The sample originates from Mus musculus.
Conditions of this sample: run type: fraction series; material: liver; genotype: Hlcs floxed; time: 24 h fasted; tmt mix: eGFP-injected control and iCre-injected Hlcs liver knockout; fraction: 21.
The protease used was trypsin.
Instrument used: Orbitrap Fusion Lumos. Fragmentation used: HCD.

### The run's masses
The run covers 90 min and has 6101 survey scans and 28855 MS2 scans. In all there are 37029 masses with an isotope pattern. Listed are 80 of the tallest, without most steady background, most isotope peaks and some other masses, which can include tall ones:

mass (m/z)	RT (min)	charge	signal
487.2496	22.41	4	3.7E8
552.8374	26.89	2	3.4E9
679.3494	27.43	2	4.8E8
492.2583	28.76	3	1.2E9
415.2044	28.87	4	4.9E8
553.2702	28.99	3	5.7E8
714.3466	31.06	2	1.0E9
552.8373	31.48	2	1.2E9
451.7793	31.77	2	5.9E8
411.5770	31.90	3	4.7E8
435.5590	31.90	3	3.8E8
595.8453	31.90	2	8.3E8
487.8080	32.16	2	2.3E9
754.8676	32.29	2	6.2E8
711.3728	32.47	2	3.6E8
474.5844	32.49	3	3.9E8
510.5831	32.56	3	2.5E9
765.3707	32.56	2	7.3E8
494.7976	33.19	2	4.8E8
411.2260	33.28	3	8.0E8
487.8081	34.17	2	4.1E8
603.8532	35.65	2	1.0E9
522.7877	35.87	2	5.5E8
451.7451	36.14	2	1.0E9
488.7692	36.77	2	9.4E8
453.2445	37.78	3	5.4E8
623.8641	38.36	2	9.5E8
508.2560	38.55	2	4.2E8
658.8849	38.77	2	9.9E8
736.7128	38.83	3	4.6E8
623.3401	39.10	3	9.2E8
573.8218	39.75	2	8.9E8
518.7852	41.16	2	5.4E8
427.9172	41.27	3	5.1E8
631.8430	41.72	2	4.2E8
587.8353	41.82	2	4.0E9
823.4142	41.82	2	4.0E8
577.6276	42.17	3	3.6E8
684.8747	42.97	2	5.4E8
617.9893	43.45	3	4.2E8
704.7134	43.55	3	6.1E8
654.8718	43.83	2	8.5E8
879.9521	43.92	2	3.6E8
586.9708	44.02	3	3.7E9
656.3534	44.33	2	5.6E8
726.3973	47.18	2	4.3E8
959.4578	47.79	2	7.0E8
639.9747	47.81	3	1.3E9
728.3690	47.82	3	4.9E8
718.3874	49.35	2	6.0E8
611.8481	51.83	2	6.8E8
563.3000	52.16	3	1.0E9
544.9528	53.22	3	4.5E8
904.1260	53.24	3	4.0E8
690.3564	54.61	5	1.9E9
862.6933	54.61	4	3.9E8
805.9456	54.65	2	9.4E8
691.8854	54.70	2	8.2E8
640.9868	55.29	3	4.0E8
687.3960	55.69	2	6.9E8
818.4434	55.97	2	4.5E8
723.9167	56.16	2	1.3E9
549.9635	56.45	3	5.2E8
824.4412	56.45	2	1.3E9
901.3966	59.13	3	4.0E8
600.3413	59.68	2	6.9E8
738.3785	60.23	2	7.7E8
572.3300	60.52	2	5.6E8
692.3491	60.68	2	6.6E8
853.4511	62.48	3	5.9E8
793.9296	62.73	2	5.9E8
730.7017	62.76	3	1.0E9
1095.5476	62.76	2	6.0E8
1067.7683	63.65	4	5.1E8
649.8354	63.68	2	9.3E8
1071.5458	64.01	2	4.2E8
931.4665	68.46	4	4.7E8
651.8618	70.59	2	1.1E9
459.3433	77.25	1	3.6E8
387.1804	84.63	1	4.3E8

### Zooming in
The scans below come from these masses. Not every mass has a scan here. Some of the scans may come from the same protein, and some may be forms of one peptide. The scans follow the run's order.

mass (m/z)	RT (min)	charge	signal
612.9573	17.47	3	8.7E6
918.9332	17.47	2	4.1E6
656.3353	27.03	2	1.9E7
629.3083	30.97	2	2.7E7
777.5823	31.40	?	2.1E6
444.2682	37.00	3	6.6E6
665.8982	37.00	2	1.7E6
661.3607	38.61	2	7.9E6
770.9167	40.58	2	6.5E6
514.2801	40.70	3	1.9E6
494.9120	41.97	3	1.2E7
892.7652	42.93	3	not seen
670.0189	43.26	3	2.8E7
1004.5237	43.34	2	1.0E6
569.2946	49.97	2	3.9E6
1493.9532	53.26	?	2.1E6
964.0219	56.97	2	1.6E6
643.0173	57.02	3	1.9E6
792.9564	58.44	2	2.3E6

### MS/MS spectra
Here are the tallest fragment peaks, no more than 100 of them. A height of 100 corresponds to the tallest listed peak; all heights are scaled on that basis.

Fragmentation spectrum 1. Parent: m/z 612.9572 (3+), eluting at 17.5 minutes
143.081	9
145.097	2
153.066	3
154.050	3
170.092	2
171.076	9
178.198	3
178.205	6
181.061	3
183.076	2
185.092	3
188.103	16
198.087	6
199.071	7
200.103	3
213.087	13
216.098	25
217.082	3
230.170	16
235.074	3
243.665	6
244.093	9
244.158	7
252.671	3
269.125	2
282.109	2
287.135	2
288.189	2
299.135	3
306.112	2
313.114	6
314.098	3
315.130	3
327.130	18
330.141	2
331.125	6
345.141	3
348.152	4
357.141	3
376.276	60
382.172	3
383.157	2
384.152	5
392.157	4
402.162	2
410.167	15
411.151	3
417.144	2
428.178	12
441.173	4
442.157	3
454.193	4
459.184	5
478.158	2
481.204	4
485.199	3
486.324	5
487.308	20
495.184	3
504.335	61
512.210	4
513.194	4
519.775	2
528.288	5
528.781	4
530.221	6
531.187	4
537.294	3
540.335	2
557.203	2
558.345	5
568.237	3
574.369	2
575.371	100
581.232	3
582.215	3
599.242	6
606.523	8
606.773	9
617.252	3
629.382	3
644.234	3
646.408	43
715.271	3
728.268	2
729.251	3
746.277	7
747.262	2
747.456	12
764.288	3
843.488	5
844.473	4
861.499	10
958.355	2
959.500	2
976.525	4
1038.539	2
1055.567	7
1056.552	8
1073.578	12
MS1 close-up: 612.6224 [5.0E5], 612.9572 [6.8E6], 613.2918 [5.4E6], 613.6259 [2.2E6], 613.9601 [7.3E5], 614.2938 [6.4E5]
Fragment annotation: 376.276 = y(1) +K(+229.16), 504.335 = y(2) +Q, 252.671 = y(2)^2, 575.371 = y(3) +A, 288.189 = y(3)^2, 646.408 = y(4) +A, 747.456 = y(5) +T, 861.499 = y(6) +N, 976.525 = y(7) +D, 1073.578 = y(8) +P, 537.294 = y(8)^2, 216.098 = b(2) +NT, 331.125 = b(3) +D, 459.184 = b(4) +Q, 530.221 = b(5) +A, 617.252 = b(6) +S, 764.288 = b(7) +M(+15.99), 486.324 = y(2)-18, 487.308 = y(2)-17, 244.158 = y(2)-17^2, 558.345 = y(3)-17, 629.382 = y(4)-17, 843.488 = y(6)-18, 844.473 = y(6)-17, 959.500 = y(7)-17, 1055.567 = y(8)-18, 1056.552 = y(8)-17, 528.288 = y(8)-18^2, 528.781 = y(8)-17^2, 198.087 = b(2)-18, 199.071 = b(2)-17, 313.114 = b(3)-18, 314.098 = b(3)-17, 441.173 = b(4)-18, 442.157 = b(4)-17, 512.210 = b(5)-18, 513.194 = b(5)-17, 599.242 = b(6)-18, 746.277 = b(7)-18, 747.262 = b(7)-17, 958.355 = b(9)-18, 188.103 = a(2), 143.081 = internal AA, 185.092 = internal PD-28, 200.103 = internal QA, 213.087 = internal PD, 217.082 = internal TD, 235.074 = internal SM(+15.99), 244.093 = internal DQ, 269.125 = internal QAS-18, 287.135 = internal QAS, 306.112 = internal ASM(+15.99), 315.130 = internal DQA, 327.130 = internal PDN, 345.141 = internal TDQ, 402.162 = internal DQAS, 428.178 = internal PDNT, 230.170 = tag ion
Plausible peptides:
1. NTDQASM(+15.99)PDNTAAQK(+229.16) (99%)
From: Myosin-9 (Myh9, Q8VDD5) (or a close relative)

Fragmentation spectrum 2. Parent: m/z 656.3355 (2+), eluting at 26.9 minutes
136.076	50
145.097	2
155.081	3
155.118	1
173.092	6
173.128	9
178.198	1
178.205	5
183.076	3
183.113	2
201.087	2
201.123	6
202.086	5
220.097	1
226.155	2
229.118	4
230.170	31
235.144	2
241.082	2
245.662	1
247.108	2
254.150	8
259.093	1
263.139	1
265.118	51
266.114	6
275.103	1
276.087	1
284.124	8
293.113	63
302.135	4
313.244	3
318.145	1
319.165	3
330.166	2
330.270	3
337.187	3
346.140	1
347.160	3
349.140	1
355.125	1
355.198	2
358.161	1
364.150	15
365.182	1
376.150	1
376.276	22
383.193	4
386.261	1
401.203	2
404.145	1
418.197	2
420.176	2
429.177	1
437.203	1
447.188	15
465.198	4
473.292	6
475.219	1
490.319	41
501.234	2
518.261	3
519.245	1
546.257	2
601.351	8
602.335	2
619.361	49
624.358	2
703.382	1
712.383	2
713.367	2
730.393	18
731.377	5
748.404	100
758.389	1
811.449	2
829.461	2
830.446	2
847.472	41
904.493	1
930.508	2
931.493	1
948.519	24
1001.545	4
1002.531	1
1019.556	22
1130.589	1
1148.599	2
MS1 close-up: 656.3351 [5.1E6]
Fragment annotation: 376.276 = y(1) +K(+229.16), 490.319 = y(2) +N, 619.361 = y(3) +E, 748.404 = y(4) +E, 847.472 = y(5) +V, 948.519 = y(6) +T, 1019.556 = y(7) +A, 1148.599 = y(8) +E, 293.113 = b(2) +YE, 364.150 = b(3) +A, 465.198 = b(4) +T, 473.292 = y(2)-17, 601.351 = y(3)-18, 602.335 = y(3)-17, 730.393 = y(4)-18, 731.377 = y(4)-17, 829.461 = y(5)-18, 830.446 = y(5)-17, 930.508 = y(6)-18, 931.493 = y(6)-17, 1001.545 = y(7)-18, 1002.531 = y(7)-17, 1130.589 = y(8)-18, 275.103 = b(2)-18, 346.140 = b(3)-18, 447.188 = b(4)-18, 546.257 = b(5)-18, 265.118 = a(2), 437.203 = a(4), 145.097 = internal AT-28, 155.081 = internal AT-18, 173.092 = internal AT, 173.128 = internal TV-28, 183.076 = internal EA-18, 183.113 = internal TV-18, 201.087 = internal EA, 201.123 = internal TV, 229.118 = internal VE, 241.082 = internal EE-18, 259.093 = internal EE, 284.124 = internal EAT-18, 302.135 = internal EAT, 330.166 = internal TVE, 358.161 = internal VEE, 401.203 = internal EATV, 136.076 = imm Y, 230.170 = tag ion
Plausible peptides:
1. YEATVEENK(+229.16) (99%)
From: c-Myc-binding protein (Mycbp, Q9EQS3)

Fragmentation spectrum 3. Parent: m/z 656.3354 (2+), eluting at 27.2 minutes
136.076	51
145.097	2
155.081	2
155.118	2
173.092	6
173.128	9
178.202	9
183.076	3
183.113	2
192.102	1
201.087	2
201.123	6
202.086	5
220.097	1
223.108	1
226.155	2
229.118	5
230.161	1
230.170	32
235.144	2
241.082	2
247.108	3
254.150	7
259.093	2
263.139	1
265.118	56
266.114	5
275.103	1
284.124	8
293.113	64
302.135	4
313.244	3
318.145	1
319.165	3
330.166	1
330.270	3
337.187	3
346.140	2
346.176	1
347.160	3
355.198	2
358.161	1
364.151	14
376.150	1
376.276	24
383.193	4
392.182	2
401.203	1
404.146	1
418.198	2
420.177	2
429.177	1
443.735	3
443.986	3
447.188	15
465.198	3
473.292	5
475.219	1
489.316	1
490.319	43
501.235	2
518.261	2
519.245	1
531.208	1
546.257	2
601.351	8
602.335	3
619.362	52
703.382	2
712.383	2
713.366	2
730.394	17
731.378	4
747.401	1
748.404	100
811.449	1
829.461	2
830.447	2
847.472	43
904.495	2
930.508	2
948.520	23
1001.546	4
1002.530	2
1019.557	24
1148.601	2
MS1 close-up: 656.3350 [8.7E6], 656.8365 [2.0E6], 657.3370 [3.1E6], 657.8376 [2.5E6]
The same precursor as scan 2 and at about the same time. The peaks in common include scan 2's y(1), y(2), y(3), y(4), y(5), y(6), y(7) and y(8).
Fragment annotation: 376.276 = y(1) +K(+229.16), 490.319 = y(2) +N, 619.362 = y(3) +E, 748.404 = y(4) +E, 847.472 = y(5) +V, 948.520 = y(6) +T, 1019.557 = y(7) +A, 1148.601 = y(8) +E, 293.113 = b(2) +YE, 364.151 = b(3) +A, 465.198 = b(4) +T, 473.292 = y(2)-17, 601.351 = y(3)-18, 602.335 = y(3)-17, 730.394 = y(4)-18, 731.378 = y(4)-17, 829.461 = y(5)-18, 830.447 = y(5)-17, 930.508 = y(6)-18, 1001.546 = y(7)-18, 1002.530 = y(7)-17, 275.103 = b(2)-18, 346.140 = b(3)-18, 447.188 = b(4)-18, 546.257 = b(5)-18, 265.118 = a(2), 145.097 = internal AT-28, 155.081 = internal AT-18, 173.092 = internal AT, 173.128 = internal TV-28, 183.076 = internal EA-18, 183.113 = internal TV-18, 201.087 = internal EA, 201.123 = internal TV, 229.118 = internal VE, 241.082 = internal EE-18, 259.093 = internal EE, 284.124 = internal EAT-18, 302.135 = internal EAT, 330.166 = internal TVE, 358.161 = internal VEE, 401.203 = internal EATV, 136.076 = imm Y, 230.170 = tag ion
Plausible peptides:
1. YEATVEENK(+229.16) (99%)
From: c-Myc-binding protein (Mycbp, Q9EQS3)

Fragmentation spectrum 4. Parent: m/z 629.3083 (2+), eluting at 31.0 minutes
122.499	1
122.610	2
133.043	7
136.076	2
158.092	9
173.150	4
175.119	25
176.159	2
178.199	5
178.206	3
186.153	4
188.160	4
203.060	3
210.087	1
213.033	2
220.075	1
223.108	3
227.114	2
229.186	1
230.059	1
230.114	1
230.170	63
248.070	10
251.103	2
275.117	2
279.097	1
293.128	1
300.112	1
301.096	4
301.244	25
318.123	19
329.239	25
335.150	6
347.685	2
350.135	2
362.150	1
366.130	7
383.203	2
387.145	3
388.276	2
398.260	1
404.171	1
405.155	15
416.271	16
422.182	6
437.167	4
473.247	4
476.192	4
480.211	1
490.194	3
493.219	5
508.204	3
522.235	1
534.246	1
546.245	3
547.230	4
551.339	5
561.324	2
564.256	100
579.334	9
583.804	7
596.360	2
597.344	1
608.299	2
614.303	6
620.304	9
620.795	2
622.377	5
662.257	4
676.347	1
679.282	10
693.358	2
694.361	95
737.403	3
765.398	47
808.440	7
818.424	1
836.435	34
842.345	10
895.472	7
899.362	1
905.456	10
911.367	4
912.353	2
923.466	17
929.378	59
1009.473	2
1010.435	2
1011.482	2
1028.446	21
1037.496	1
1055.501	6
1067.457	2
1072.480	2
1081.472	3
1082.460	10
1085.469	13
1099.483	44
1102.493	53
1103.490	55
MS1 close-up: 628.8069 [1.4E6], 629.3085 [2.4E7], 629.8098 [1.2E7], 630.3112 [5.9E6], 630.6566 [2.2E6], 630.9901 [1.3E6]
Fragment annotation: 175.119 = y(1) +R, 335.150 = y(2) +C(+57.02), 422.182 = y(3) +S, 493.219 = y(4) +A, 564.256 = y(5) +A, 679.282 = y(6) +D, 842.345 = y(7) +Y, 929.378 = y(8) +S, 329.239 = b(1) +(+229.16)-V, 416.271 = b(2) +S, 579.334 = b(3) +Y, 694.361 = b(4) +D, 765.398 = b(5) +A, 836.435 = b(6) +A, 923.466 = b(7) +S, 158.092 = y(1)-17, 318.123 = y(2)-17, 404.171 = y(3)-18, 405.155 = y(3)-17, 476.192 = y(4)-17, 546.245 = y(5)-18, 547.230 = y(5)-17, 662.257 = y(6)-17, 911.367 = y(8)-18, 912.353 = y(8)-17, 398.260 = b(2)-18, 561.324 = b(3)-18, 676.347 = b(4)-18, 818.424 = b(6)-18, 905.456 = b(7)-18, 301.244 = a(1), 388.276 = a(2), 551.339 = a(3), 737.403 = a(5), 808.440 = a(6), 895.472 = a(7), 620.304 = prec-18^2, 620.795 = prec-17^2, 220.075 = internal SC(+57.02)-28, 223.108 = internal SY-28, 230.059 = internal SC(+57.02)-18, 230.114 = internal AAS, 248.070 = internal SC(+57.02), 251.103 = internal SY, 279.097 = internal YD, 350.135 = internal YDA, 366.130 = internal SYD, 437.167 = internal SYDA, 133.043 = imm C(cam), 136.076 = imm Y, 230.170 = tag ion
Plausible peptides:
1. (+229.16)-VSYDAASC(+57.02)R (99%)
From: Carbonic anhydrase 5A, mitochondrial (Ca5a, P23589)

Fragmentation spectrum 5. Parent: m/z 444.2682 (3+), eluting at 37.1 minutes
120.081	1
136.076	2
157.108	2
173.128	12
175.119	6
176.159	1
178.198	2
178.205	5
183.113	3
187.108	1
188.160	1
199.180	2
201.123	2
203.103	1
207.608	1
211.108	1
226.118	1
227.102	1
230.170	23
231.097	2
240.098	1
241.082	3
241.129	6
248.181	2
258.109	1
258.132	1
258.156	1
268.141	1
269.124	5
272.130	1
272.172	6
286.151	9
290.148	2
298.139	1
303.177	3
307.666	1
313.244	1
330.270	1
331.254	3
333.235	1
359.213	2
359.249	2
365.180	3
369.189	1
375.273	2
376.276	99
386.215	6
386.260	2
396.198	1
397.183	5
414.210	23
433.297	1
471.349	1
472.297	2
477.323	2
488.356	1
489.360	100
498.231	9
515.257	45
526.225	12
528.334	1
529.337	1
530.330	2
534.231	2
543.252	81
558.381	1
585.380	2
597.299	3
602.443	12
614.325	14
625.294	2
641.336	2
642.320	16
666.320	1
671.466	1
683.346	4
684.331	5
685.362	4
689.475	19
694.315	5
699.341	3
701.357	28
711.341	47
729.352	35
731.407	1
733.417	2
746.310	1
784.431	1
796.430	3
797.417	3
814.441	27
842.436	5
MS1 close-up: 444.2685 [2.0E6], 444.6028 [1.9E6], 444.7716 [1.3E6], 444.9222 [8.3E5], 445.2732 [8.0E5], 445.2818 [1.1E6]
Fragment annotation: 376.276 = y(1) +K(+229.16), 489.360 = y(2) +L, 602.443 = y(3) +I, 689.475 = y(4) +S, 286.151 = b(2) +RE, 414.210 = b(3) +Q, 207.608 = b(3)^2, 543.252 = b(4) +E, 272.130 = b(4)^2, 642.320 = b(5) +V, 729.352 = b(6) +S, 365.180 = b(6)^2, 842.436 = b(7) +I, 359.249 = y(1)-17, 471.349 = y(2)-18, 671.466 = y(4)-18, 386.260 = y(5)-17^2, 268.141 = b(2)-18, 269.124 = b(2)-17, 396.198 = b(3)-18, 397.183 = b(3)-17, 526.225 = b(4)-17, 625.294 = b(5)-17, 711.341 = b(6)-18, 258.156 = a(2), 386.215 = a(3), 515.257 = a(4), 614.325 = a(5), 701.357 = a(6), 814.441 = a(7), 173.128 = internal SI-28, 183.113 = internal SI-18, 187.108 = internal VS, 201.123 = internal SI, 240.098 = internal EQ-18, 258.109 = internal EQ, 230.170 = tag ion
Plausible peptides:
1. REQEVSILK(+229.16) (99%)
From: Myosin-9 (Myh9, Q8VDD5)

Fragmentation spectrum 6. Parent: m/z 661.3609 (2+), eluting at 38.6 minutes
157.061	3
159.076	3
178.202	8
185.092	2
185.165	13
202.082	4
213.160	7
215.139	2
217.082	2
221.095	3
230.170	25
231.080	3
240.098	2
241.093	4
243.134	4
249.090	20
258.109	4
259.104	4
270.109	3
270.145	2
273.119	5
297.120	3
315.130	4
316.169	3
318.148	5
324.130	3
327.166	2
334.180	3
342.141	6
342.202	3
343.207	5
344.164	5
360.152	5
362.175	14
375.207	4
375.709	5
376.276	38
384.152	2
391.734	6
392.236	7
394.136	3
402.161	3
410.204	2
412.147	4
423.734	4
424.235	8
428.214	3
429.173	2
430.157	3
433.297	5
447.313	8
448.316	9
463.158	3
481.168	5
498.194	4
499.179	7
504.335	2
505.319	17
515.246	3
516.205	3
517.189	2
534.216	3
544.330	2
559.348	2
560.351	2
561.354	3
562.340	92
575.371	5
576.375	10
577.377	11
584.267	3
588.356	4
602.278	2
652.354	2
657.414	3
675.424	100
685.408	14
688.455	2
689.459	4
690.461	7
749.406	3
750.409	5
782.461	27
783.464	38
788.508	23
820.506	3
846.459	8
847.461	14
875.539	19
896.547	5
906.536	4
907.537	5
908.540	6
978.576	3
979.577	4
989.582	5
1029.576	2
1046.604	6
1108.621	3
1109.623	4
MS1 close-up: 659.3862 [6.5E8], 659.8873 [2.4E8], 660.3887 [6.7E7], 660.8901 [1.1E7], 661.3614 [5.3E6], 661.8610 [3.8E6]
Fragment annotation: 376.276 = y(1) +K(+229.16), 505.319 = y(2) +E, 562.340 = y(3) +G, 675.424 = y(4) +L, 788.508 = y(5) +I, 875.539 = y(6) +S, 989.582 = y(7) +N, 1046.604 = y(8) +G, 534.216 = b(6), 544.330 = y(3)-18, 657.414 = y(4)-18, 1029.576 = y(8)-17, 157.061 = b(2)-18, 258.109 = b(3)-18, 315.130 = b(4)-18, 429.173 = b(5)-18, 430.157 = b(5)-17, 516.205 = b(6)-18, 517.189 = b(6)-17, 652.354 = prec-18^2, 159.076 = internal TG, 202.082 = internal NS, 241.093 = internal GNS-18, 259.104 = internal GNS, 273.119 = internal TGN, 360.152 = internal STGN, 230.170 = tag ion
Plausible peptides:
1. SSTGNSILGEK(+229.16) (99%)
From: GTPase IMAP family member 4 (Gimap4, Q99JY3)

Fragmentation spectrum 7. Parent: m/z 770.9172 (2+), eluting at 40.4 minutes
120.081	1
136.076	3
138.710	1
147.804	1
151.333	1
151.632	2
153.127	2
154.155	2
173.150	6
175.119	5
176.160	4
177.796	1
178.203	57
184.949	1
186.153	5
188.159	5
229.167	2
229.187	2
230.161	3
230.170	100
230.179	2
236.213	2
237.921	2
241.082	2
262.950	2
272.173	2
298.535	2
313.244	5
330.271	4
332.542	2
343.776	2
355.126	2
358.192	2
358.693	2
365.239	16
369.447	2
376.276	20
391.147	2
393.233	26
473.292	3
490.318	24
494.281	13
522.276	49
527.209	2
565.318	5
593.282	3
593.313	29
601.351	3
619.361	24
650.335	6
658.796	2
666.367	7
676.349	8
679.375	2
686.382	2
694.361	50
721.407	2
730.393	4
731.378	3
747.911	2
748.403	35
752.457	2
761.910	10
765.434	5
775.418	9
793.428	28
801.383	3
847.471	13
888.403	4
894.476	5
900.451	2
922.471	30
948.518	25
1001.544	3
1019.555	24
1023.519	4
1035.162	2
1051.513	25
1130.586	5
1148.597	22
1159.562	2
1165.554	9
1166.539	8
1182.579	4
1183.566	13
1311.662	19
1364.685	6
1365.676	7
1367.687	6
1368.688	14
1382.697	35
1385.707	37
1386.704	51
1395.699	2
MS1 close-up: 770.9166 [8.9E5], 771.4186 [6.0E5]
Against scan 2, the neutral mass is about 229.16 Da heavier. Shared peaks include that scan's y(1), y(2), y(3), y(4), y(5), y(6), y(7) and y(8). Shifted by that mass: that scan's b(2) to 522.276, b(3) to 593.313, b(4) to 694.361.
Fragment annotation: 376.276 = y(1) +K(+229.16), 490.318 = y(2) +N, 619.361 = y(3) +E, 748.403 = y(4) +E, 847.471 = y(5) +V, 948.518 = y(6) +T, 1019.555 = y(7) +A, 1148.597 = y(8) +E, 393.233 = b(1) +(+229.16)-Y, 522.276 = b(2) +E, 593.313 = b(3) +A, 694.361 = b(4) +T, 793.428 = b(5) +V, 922.471 = b(6) +E, 1051.513 = b(7) +E, 1165.554 = b(8) +N, 473.292 = y(2)-17, 601.351 = y(3)-18, 730.393 = y(4)-18, 731.378 = y(4)-17, 1001.544 = y(7)-18, 1130.586 = y(8)-18, 676.349 = b(4)-18, 775.418 = b(5)-18, 365.239 = a(1), 494.281 = a(2), 565.318 = a(3), 666.367 = a(4), 765.434 = a(5), 894.476 = a(6), 1023.519 = a(7), 761.910 = prec-18^2, 136.076 = imm Y, 230.170 = tag ion
Plausible peptides:
1. (+229.16)-YEATVEENK(+229.16) (99%)
From: c-Myc-binding protein (Mycbp, Q9EQS3)

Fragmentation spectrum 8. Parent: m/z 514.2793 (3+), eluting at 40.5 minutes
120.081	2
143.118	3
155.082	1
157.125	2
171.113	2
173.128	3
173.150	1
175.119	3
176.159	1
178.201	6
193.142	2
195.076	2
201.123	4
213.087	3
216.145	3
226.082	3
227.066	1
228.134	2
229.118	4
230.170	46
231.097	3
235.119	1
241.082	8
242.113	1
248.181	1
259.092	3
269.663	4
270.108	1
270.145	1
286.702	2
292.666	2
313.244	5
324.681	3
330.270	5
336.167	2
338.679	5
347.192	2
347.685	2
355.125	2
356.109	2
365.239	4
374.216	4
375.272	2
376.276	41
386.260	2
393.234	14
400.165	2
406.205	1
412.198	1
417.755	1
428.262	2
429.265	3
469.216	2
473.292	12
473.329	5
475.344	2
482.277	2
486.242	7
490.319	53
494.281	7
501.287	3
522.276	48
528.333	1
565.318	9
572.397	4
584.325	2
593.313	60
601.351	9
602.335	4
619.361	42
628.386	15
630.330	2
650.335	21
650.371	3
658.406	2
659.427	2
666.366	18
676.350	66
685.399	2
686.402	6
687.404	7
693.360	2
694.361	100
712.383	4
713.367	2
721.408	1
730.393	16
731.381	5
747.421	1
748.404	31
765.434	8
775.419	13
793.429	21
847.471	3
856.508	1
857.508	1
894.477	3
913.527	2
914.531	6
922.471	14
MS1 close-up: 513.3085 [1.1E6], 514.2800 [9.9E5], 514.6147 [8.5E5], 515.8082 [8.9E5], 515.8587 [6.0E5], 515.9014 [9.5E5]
Same neutral mass as scan 7, in a different charge state and at about the same time. Shared peaks include that scan's b(4), b(5), b(6), y(1), y(2), y(3), y(4) and y(5).
Fragment annotation: 376.276 = y(1) +K(+229.16), 490.319 = y(2) +N, 619.361 = y(3) +E, 748.404 = y(4) +E, 847.471 = y(5) +V, 393.234 = b(1) +(+229.16)-Y, 522.276 = b(2) +E, 593.313 = b(3) +A, 694.361 = b(4) +T, 793.429 = b(5) +V, 922.471 = b(6) +E, 473.292 = y(2)-17, 601.351 = y(3)-18, 602.335 = y(3)-17, 730.393 = y(4)-18, 731.381 = y(4)-17, 676.350 = b(4)-18, 775.419 = b(5)-18, 365.239 = a(1), 494.281 = a(2), 565.318 = a(3), 666.366 = a(4), 765.434 = a(5), 894.477 = a(6), 173.128 = internal TV-28, 201.123 = internal TV, 229.118 = internal VE, 231.097 = internal EE-28, 241.082 = internal EE-18, 259.092 = internal EE, 230.170 = tag ion
Plausible peptides:
1. (+229.16)-YEATVEENK(+229.16) (99%)
From: c-Myc-binding protein (Mycbp, Q9EQS3)

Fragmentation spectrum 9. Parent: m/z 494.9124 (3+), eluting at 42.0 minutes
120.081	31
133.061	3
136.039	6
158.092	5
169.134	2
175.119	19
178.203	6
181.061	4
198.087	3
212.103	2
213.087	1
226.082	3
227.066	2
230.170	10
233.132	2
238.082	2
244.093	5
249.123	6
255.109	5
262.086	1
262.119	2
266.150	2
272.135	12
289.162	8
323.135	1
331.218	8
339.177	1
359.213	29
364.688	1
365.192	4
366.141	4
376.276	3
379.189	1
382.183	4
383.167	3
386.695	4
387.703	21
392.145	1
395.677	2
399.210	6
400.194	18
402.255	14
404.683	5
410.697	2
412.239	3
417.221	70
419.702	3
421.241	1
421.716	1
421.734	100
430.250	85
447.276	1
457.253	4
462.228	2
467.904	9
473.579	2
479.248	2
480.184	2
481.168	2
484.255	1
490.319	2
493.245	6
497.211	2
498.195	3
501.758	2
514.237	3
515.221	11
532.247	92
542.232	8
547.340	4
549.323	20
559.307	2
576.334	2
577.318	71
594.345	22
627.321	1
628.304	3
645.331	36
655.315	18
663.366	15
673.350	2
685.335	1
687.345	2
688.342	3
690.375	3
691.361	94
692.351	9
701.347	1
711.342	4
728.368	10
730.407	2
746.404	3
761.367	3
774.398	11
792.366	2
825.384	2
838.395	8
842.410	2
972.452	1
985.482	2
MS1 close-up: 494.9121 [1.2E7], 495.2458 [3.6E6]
Fragment annotation: 175.119 = y(1) +R, 289.162 = y(2) +N, 417.221 = y(3) +Q, 532.247 = y(4) +D, 645.331 = y(5) +I, 792.366 = y(6) +M(+15.99), 359.213 = b(1) +(+229.16)-E, 430.250 = b(2) +A, 577.318 = b(3) +F, 691.361 = b(4) +N, 838.395 = b(5) +M(+15.99), 158.092 = y(1)-17, 272.135 = y(2)-17, 399.210 = y(3)-18, 400.194 = y(3)-17, 514.237 = y(4)-18, 515.221 = y(4)-17, 627.321 = y(5)-18, 628.304 = y(5)-17, 728.368 = y(6)-64, 842.410 = y(7)-64, 412.239 = b(2)-18, 559.307 = b(3)-18, 673.350 = b(4)-18, 774.398 = b(5)-64, 331.218 = a(1), 402.255 = a(2), 549.323 = a(3), 663.366 = a(4), 473.579 = prec-64^3, 244.093 = internal DQ, 262.086 = internal NM(+15.99), 262.119 = internal FN, 120.081 = imm F, 230.170 = tag ion
Plausible peptides:
1. (+229.16)-EAFNM(+15.99)IDQNR (99%)
From: Myosin regulatory light chain 12B (Myl12b, Q3THE2) (or a close relative)

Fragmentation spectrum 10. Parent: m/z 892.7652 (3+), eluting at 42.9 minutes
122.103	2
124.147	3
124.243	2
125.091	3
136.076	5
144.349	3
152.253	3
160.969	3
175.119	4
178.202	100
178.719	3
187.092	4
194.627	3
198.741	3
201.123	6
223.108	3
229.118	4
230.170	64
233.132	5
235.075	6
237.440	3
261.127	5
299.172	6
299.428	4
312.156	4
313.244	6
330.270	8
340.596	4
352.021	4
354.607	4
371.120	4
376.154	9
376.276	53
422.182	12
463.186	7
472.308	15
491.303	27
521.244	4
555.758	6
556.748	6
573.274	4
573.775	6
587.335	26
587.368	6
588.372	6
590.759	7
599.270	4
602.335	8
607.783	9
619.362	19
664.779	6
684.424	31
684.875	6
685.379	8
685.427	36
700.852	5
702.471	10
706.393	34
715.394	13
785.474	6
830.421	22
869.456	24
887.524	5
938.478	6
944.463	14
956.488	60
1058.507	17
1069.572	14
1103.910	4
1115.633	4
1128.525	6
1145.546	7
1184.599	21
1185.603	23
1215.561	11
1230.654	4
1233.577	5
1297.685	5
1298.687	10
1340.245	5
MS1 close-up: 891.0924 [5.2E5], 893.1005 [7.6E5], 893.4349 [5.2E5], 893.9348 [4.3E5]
Fragment annotation: 376.276 = y(1) +K(+229.16), 491.303 = y(2) +D, 619.362 = y(3) +Q, 706.393 = y(4) +S, 869.456 = y(5) +Y, 956.488 = y(6) +S, 1069.572 = y(7) +I, 1184.599 = y(8) +D, 1297.685 = y(9) +I, 472.308 = b(2) +K(+229.16)N, 587.335 = b(3) +D, 715.394 = b(4) +Q, 830.421 = b(5) +D, 944.463 = b(6) +N, 1058.507 = b(7) +N, 1145.546 = b(8) +S, 573.274 = b(8)^2, 602.335 = y(3)-17, 938.478 = y(6)-18, 521.244 = b(7)-17^2, 607.783 = b(9)-18^2, 330.270 = a(1), 201.123 = internal IS, 229.118 = internal ID, 233.132 = internal M(+15.99)I-28, 235.075 = internal SM(+15.99), 261.127 = internal M(+15.99)I, 376.154 = internal M(+15.99)ID, 463.186 = internal SM(+15.99)ID, 136.076 = imm Y, 230.170 = tag ion, 573.775 = b(8)^2 iso1, 1185.603 = y(8) iso1
Plausible peptides:
1. K(+229.16)NDQDNNSSM(+15.99)IDISYSQDK(+229.16) (99%)
From: Intermembrane lipid transfer protein VPS13C (Vps13c, Q8BX70)

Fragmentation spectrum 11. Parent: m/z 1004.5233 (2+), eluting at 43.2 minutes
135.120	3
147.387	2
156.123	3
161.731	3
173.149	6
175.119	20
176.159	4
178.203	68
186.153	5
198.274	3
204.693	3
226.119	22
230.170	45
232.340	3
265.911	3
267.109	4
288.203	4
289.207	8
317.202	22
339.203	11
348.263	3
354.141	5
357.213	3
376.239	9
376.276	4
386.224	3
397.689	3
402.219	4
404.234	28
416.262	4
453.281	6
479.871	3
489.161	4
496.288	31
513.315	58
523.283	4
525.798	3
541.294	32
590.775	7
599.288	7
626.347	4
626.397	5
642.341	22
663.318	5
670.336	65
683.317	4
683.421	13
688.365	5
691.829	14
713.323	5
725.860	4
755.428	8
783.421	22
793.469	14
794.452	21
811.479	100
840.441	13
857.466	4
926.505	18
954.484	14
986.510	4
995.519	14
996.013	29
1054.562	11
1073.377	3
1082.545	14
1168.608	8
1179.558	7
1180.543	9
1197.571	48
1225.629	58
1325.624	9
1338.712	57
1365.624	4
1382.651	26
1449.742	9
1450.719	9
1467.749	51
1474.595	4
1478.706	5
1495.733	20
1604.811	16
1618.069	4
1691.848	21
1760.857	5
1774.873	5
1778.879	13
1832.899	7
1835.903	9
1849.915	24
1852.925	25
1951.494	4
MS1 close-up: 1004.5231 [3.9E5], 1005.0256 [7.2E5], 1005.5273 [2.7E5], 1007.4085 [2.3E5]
Fragment annotation: 175.119 = y(1) +R, 288.203 = y(2) +L, 416.262 = y(3) +Q, 513.315 = y(4) +P, 626.397 = y(5) +I, 683.421 = y(6) +G, 811.479 = y(7) +Q, 926.505 = y(8) +D, 1054.562 = y(9) +Q, 1168.608 = y(10) +N, 1225.629 = y(11) +G, 1338.712 = y(12) +L, 1467.749 = y(13) +E, 1604.811 = y(14) +H, 1691.848 = y(15) +S, 317.202 = b(1) +(+229.16)-S, 404.234 = b(2) +S, 541.294 = b(3) +H, 670.336 = b(4) +E, 783.421 = b(5) +L, 840.441 = b(6) +G, 954.484 = b(7) +N, 1082.545 = b(8) +Q, 1197.571 = b(9) +D, 599.288 = b(9)^2, 1325.624 = b(10) +Q, 663.318 = b(10)^2, 1382.651 = b(11) +G, 691.829 = b(11)^2, 1495.733 = b(12) +I, 496.288 = y(4)-17, 794.452 = y(7)-17, 1449.742 = y(13)-18, 1450.719 = y(13)-17, 386.224 = b(2)-18, 523.283 = b(3)-18, 1179.558 = b(9)-18, 1180.543 = b(9)-17, 590.775 = b(9)-17^2, 1365.624 = b(11)-17, 683.317 = b(11)-17^2, 1478.706 = b(12)-17, 289.207 = a(1), 376.239 = a(2), 642.341 = a(4), 755.428 = a(5), 995.519 = prec-18^2, 996.013 = prec-17^2, 226.119 = internal PQ, 267.109 = internal HE, 339.203 = internal IPQ, 354.141 = internal SHE, 230.170 = tag ion
Plausible peptides:
1. (+229.16)-SSHELGNQDQGIPQLR (99%)
From: GTPase IMAP family member 4 (Gimap4, Q99JY3)

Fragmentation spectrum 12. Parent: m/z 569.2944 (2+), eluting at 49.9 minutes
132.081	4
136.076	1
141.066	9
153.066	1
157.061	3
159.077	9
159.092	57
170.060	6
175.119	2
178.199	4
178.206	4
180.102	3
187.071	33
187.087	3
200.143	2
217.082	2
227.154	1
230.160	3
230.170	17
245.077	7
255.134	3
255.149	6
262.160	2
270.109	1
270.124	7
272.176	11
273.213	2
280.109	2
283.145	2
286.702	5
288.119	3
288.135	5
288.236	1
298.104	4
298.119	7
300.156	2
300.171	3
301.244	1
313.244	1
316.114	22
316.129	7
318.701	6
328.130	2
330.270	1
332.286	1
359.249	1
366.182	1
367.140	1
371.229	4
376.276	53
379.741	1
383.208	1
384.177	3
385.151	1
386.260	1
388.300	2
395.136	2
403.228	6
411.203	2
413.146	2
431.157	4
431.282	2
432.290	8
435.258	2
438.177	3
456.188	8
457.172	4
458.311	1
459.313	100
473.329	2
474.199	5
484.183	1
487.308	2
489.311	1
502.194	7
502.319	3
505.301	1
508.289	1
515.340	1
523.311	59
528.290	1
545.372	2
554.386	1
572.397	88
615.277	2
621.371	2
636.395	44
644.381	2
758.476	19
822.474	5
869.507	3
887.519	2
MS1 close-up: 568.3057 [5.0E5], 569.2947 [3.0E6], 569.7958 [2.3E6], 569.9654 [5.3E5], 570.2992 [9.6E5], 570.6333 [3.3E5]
Fragment annotation: 376.276 = y(1) +K(+229.16), 523.311 = y(2) +M(+15.99), 636.395 = y(3) +L, 822.474 = y(4) +W, 187.071 = b(2) +AD, 316.114 = b(3) +E, 502.194 = b(4) +W, 615.277 = b(5) +L, 359.249 = y(1)-17, 459.313 = y(2)-64, 505.301 = y(2)-18, 572.397 = y(3)-64, 758.476 = y(4)-64, 403.228 = y(4)-17^2, 887.519 = y(5)-64, 298.104 = b(3)-18, 484.183 = b(4)-18, 159.077 = a(2), 288.119 = a(3), 474.199 = a(4), 217.082 = internal DE-28, 245.077 = internal DE, 272.176 = internal WL-28, 288.135 = internal EW-28, 298.119 = internal EW-18, 300.171 = internal WL, 316.129 = internal EW, 413.146 = internal DEW-18, 431.157 = internal DEW, 159.092 = imm W, 230.170 = tag ion
Plausible peptides:
1. ADEWLM(+15.99)K(+229.16) (98%)
From: Myosin-9 (Myh9, Q8VDD5) (or a close relative)

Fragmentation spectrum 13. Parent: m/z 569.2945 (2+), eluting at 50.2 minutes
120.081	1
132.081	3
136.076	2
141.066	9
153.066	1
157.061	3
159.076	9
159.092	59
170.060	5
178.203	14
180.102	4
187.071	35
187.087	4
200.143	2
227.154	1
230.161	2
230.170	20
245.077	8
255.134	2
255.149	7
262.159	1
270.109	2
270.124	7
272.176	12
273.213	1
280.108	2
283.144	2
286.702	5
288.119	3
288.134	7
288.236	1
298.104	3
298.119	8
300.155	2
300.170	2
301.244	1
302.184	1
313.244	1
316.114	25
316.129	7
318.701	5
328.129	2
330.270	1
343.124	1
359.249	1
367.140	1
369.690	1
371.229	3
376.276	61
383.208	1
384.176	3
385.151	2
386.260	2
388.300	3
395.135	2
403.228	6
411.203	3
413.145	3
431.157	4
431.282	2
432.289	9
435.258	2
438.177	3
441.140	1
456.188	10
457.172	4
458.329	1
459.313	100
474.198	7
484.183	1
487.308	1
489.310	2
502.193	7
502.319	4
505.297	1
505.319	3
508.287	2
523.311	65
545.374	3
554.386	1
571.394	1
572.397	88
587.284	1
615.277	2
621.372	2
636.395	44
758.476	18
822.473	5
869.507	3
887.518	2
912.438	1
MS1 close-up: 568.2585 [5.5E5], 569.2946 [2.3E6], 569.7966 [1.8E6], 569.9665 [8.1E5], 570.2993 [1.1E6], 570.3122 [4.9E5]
Same precursor as scan 12 and at about the same time. Shared peaks include scan 12's b(2), b(3), b(4), b(5), y(1), y(2), y(3) and y(4).
Fragment annotation: 376.276 = y(1) +K(+229.16), 523.311 = y(2) +M(+15.99), 636.395 = y(3) +L, 822.473 = y(4) +W, 187.071 = b(2) +AD, 316.114 = b(3) +E, 502.193 = b(4) +W, 615.277 = b(5) +L, 359.249 = y(1)-17, 459.313 = y(2)-64, 572.397 = y(3)-64, 758.476 = y(4)-64, 403.228 = y(4)-17^2, 887.518 = y(5)-64, 298.104 = b(3)-18, 484.183 = b(4)-18, 159.076 = a(2), 288.119 = a(3), 474.198 = a(4), 587.284 = a(5), 245.077 = internal DE, 272.176 = internal WL-28, 288.134 = internal EW-28, 298.119 = internal EW-18, 300.170 = internal WL, 316.129 = internal EW, 413.145 = internal DEW-18, 431.157 = internal DEW, 159.092 = imm W, 230.170 = tag ion
Plausible peptides:
1. ADEWLM(+15.99)K(+229.16) (98%)
From: Myosin-9 (Myh9, Q8VDD5) (or a close relative)

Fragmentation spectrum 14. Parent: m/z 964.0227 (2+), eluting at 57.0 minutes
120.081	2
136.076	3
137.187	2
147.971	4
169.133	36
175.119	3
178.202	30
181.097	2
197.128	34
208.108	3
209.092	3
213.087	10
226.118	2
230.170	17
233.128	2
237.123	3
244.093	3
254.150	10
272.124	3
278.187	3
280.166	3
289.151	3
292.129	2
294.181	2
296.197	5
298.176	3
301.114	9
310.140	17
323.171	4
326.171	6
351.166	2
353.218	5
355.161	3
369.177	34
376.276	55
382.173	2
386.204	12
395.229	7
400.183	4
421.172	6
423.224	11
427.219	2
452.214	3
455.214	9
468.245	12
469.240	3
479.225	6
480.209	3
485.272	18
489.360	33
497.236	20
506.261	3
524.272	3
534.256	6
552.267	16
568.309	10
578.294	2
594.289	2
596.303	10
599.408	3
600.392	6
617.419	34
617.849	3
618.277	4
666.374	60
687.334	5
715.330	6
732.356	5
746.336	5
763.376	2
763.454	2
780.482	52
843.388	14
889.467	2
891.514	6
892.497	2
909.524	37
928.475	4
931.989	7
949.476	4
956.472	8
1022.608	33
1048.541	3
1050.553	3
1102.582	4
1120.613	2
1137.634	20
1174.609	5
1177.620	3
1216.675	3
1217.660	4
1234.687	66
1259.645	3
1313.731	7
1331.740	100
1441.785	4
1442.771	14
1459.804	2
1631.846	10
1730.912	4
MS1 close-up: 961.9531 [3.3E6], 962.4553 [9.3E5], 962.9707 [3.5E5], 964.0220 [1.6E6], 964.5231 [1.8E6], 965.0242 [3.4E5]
Fragment annotation: 376.276 = y(1) +K(+229.16), 489.360 = y(2) +I, 617.419 = y(3) +Q, 780.482 = y(4) +Y, 909.524 = y(5) +E, 1022.608 = y(6) +I, 1137.634 = y(7) +D, 1234.687 = y(8) +P, 617.849 = y(8)^2, 1331.740 = y(9) +P, 666.374 = y(9)^2, 1459.804 = y(10) +Q, 1631.846 = y(12) +GD, 1730.912 = y(13) +V, 197.128 = b(2) +VP, 296.197 = b(3) +V, 353.218 = b(4) +G, 468.245 = b(5) +D, 596.303 = b(6) +Q, 599.408 = y(3)-18, 600.392 = y(3)-17, 763.454 = y(4)-17, 891.514 = y(5)-18, 892.497 = y(5)-17, 1120.613 = y(7)-17, 1216.675 = y(8)-18, 1217.660 = y(8)-17, 1313.731 = y(9)-18, 1441.785 = y(10)-18, 1442.771 = y(10)-17, 278.187 = b(3)-18, 578.294 = b(6)-18, 169.133 = a(2), 568.309 = a(6), 213.087 = internal PD, 226.118 = internal QP, 244.093 = internal DQ, 254.150 = internal PVG, 272.124 = internal VGD, 292.129 = internal YQ, 301.114 = internal GDQ, 310.140 = internal PPD, 323.171 = internal QPP, 326.171 = internal PDI, 369.177 = internal PVGD, 400.183 = internal VGDQ, 421.172 = internal EYQ, 423.224 = internal PPDI, 455.214 = internal PDIE, 497.236 = internal PVGDQ, 534.256 = internal IEYQ, 552.267 = internal PPDIE, 594.289 = internal PVGDQP, 618.277 = internal PDIEY, 715.330 = internal PPDIEY, 746.336 = internal PDIEYQ, 136.076 = imm Y, 230.170 = tag ion
Plausible peptides:
1. VPVGDQPPDIEYQIK(+229.16) (99%)
From: Dynamin-2 (Dnm2, P39054)

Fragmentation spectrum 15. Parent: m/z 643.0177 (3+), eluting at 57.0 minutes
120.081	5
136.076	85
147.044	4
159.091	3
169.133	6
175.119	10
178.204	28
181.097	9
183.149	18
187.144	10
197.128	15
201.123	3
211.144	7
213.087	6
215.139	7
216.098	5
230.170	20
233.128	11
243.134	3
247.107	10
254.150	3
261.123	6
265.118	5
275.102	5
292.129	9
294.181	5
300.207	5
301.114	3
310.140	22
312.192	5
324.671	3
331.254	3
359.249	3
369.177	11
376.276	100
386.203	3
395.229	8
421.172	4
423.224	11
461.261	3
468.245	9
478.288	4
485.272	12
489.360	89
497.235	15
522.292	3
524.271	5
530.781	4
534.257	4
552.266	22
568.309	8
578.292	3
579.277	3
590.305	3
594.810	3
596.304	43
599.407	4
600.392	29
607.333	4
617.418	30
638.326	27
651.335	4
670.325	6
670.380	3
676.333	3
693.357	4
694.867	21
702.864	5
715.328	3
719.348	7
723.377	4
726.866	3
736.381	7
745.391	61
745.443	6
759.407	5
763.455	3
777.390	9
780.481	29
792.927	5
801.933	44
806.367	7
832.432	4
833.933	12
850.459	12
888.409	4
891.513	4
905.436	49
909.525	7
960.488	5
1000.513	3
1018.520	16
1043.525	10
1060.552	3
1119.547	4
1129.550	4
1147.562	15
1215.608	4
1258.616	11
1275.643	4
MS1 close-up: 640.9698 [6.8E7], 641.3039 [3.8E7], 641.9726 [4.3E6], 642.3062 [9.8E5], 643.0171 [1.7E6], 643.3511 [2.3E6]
Same neutral mass as scan 14, in a different charge state and at about the same time. Recurring here: scan 14's b(2), b(5), b(6), y(1), y(2), y(3), y(4) and y(5).
Fragment annotation: 376.276 = y(1) +K(+229.16), 489.360 = y(2) +I, 617.418 = y(3) +Q, 780.481 = y(4) +Y, 909.525 = y(5) +E, 197.128 = b(2) +VP, 468.245 = b(5) +VGD, 596.304 = b(6) +Q, 693.357 = b(7) +P, 905.436 = b(9) +PD, 1018.520 = b(10) +I, 1147.562 = b(11) +E, 359.249 = y(1)-17, 599.407 = y(3)-18, 600.392 = y(3)-17, 763.455 = y(4)-17, 891.513 = y(5)-18, 578.292 = b(6)-18, 579.277 = b(6)-17, 676.333 = b(7)-17, 888.409 = b(9)-17, 1000.513 = b(10)-18, 1129.550 = b(11)-18, 169.133 = a(2), 568.309 = a(6), 213.087 = internal PD, 215.139 = internal IE-28, 243.134 = internal IE, 254.150 = internal PVG, 292.129 = internal YQ, 301.114 = internal GDQ, 310.140 = internal PPD, 369.177 = internal PVGD, 421.172 = internal EYQ, 423.224 = internal PPDI, 497.235 = internal PVGDQ, 534.257 = internal IEYQ, 552.266 = internal PPDIE, 715.328 = internal PPDIEY, 136.076 = imm Y, 230.170 = tag ion
Plausible peptides:
1. VPVGDQPPDIEYQIK(+229.16) (99%)
From: Dynamin-2 (Dnm2, P39054)

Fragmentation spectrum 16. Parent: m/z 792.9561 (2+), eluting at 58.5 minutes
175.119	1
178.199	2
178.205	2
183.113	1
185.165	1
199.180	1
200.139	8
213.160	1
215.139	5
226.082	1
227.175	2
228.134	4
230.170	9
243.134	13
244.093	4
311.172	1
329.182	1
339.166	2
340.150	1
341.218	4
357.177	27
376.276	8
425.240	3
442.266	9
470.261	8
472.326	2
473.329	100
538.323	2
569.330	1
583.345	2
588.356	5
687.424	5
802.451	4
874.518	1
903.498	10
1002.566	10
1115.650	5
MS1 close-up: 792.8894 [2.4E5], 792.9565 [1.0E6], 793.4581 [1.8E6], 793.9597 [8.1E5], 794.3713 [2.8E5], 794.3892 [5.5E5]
Fragment annotation: 376.276 = y(1) +K(+229.16), 473.329 = y(2) +P, 588.356 = y(3) +D, 687.424 = y(4) +V, 802.451 = y(5) +D, 903.498 = y(6) +T, 1002.566 = y(7) +V, 1115.650 = y(8) +I, 243.134 = b(2) +LE, 357.177 = b(3) +N, 470.261 = b(4) +I, 583.345 = b(5) +I, 339.166 = b(3)-18, 340.150 = b(3)-17, 215.139 = a(2), 329.182 = a(3), 442.266 = a(4), 185.165 = internal IV-28, 199.180 = internal II-28, 200.139 = internal NI-28, 213.160 = internal IV, 226.082 = internal EN-18, 227.175 = internal II, 228.134 = internal NI, 244.093 = internal EN, 341.218 = internal NII, 230.170 = tag ion
Plausible peptides:
1. LENIIVTDVDPK(+229.16) (99%)
From: Intermembrane lipid transfer protein VPS13C (Vps13c, Q8BX70)

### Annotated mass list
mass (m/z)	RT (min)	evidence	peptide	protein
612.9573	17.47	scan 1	NTDQASM(+15.99)PDNTAAQK(+229.16)	Myh9 (or a close relative)
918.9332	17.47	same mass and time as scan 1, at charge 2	NTDQASM(+15.99)PDNTAAQK(+229.16)	Myh9 (or a close relative)
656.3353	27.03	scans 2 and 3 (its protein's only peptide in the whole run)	YEATVEENK(+229.16)	Mycbp (rests on one peptide)
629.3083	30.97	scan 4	(+229.16)-VSYDAASC(+57.02)R	Ca5a
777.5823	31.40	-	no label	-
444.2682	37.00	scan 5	REQEVSILK(+229.16)	Myh9
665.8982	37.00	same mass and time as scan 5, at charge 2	REQEVSILK(+229.16)	Myh9
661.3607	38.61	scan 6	SSTGNSILGEK(+229.16)	Gimap4
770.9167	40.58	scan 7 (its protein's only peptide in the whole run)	(+229.16)-YEATVEENK(+229.16)	Mycbp (rests on one peptide)
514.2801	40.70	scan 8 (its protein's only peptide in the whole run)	(+229.16)-YEATVEENK(+229.16)	Mycbp (rests on one peptide)
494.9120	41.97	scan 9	(+229.16)-EAFNM(+15.99)IDQNR	Myl12b (or a close relative)
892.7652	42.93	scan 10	K(+229.16)NDQDNNSSM(+15.99)IDISYSQDK(+229.16)	Vps13c
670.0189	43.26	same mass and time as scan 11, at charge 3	(+229.16)-SSHELGNQDQGIPQLR	Gimap4
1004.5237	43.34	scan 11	(+229.16)-SSHELGNQDQGIPQLR	Gimap4
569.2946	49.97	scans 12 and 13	ADEWLM(+15.99)K(+229.16)	Myh9 (or a close relative)
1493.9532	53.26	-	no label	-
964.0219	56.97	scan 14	VPVGDQPPDIEYQIK(+229.16)	Dnm2
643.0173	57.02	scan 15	VPVGDQPPDIEYQIK(+229.16)	Dnm2
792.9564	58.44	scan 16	LENIIVTDVDPK(+229.16)	Vps13c

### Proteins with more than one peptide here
- Scans 1, 5, 12 and 13: 3 peptides of Myosin-9 (Myh9, Q8VDD5). These scans cover residues 359-373, 581-587 and 1165-1173 of its 1960 residues. 2 of the peptides could also come from a close relative.
- Scans 6 and 11: 2 peptides of GTPase IMAP family member 4 (Gimap4, Q99JY3). These scans cover residues 17-32 and 44-54 of its 328 residues.
- Scans 10 and 16: 2 peptides of Intermembrane lipid transfer protein VPS13C (Vps13c, Q8BX70). These scans cover residues 1127-1138 and 2013-2031 of its 3748 residues.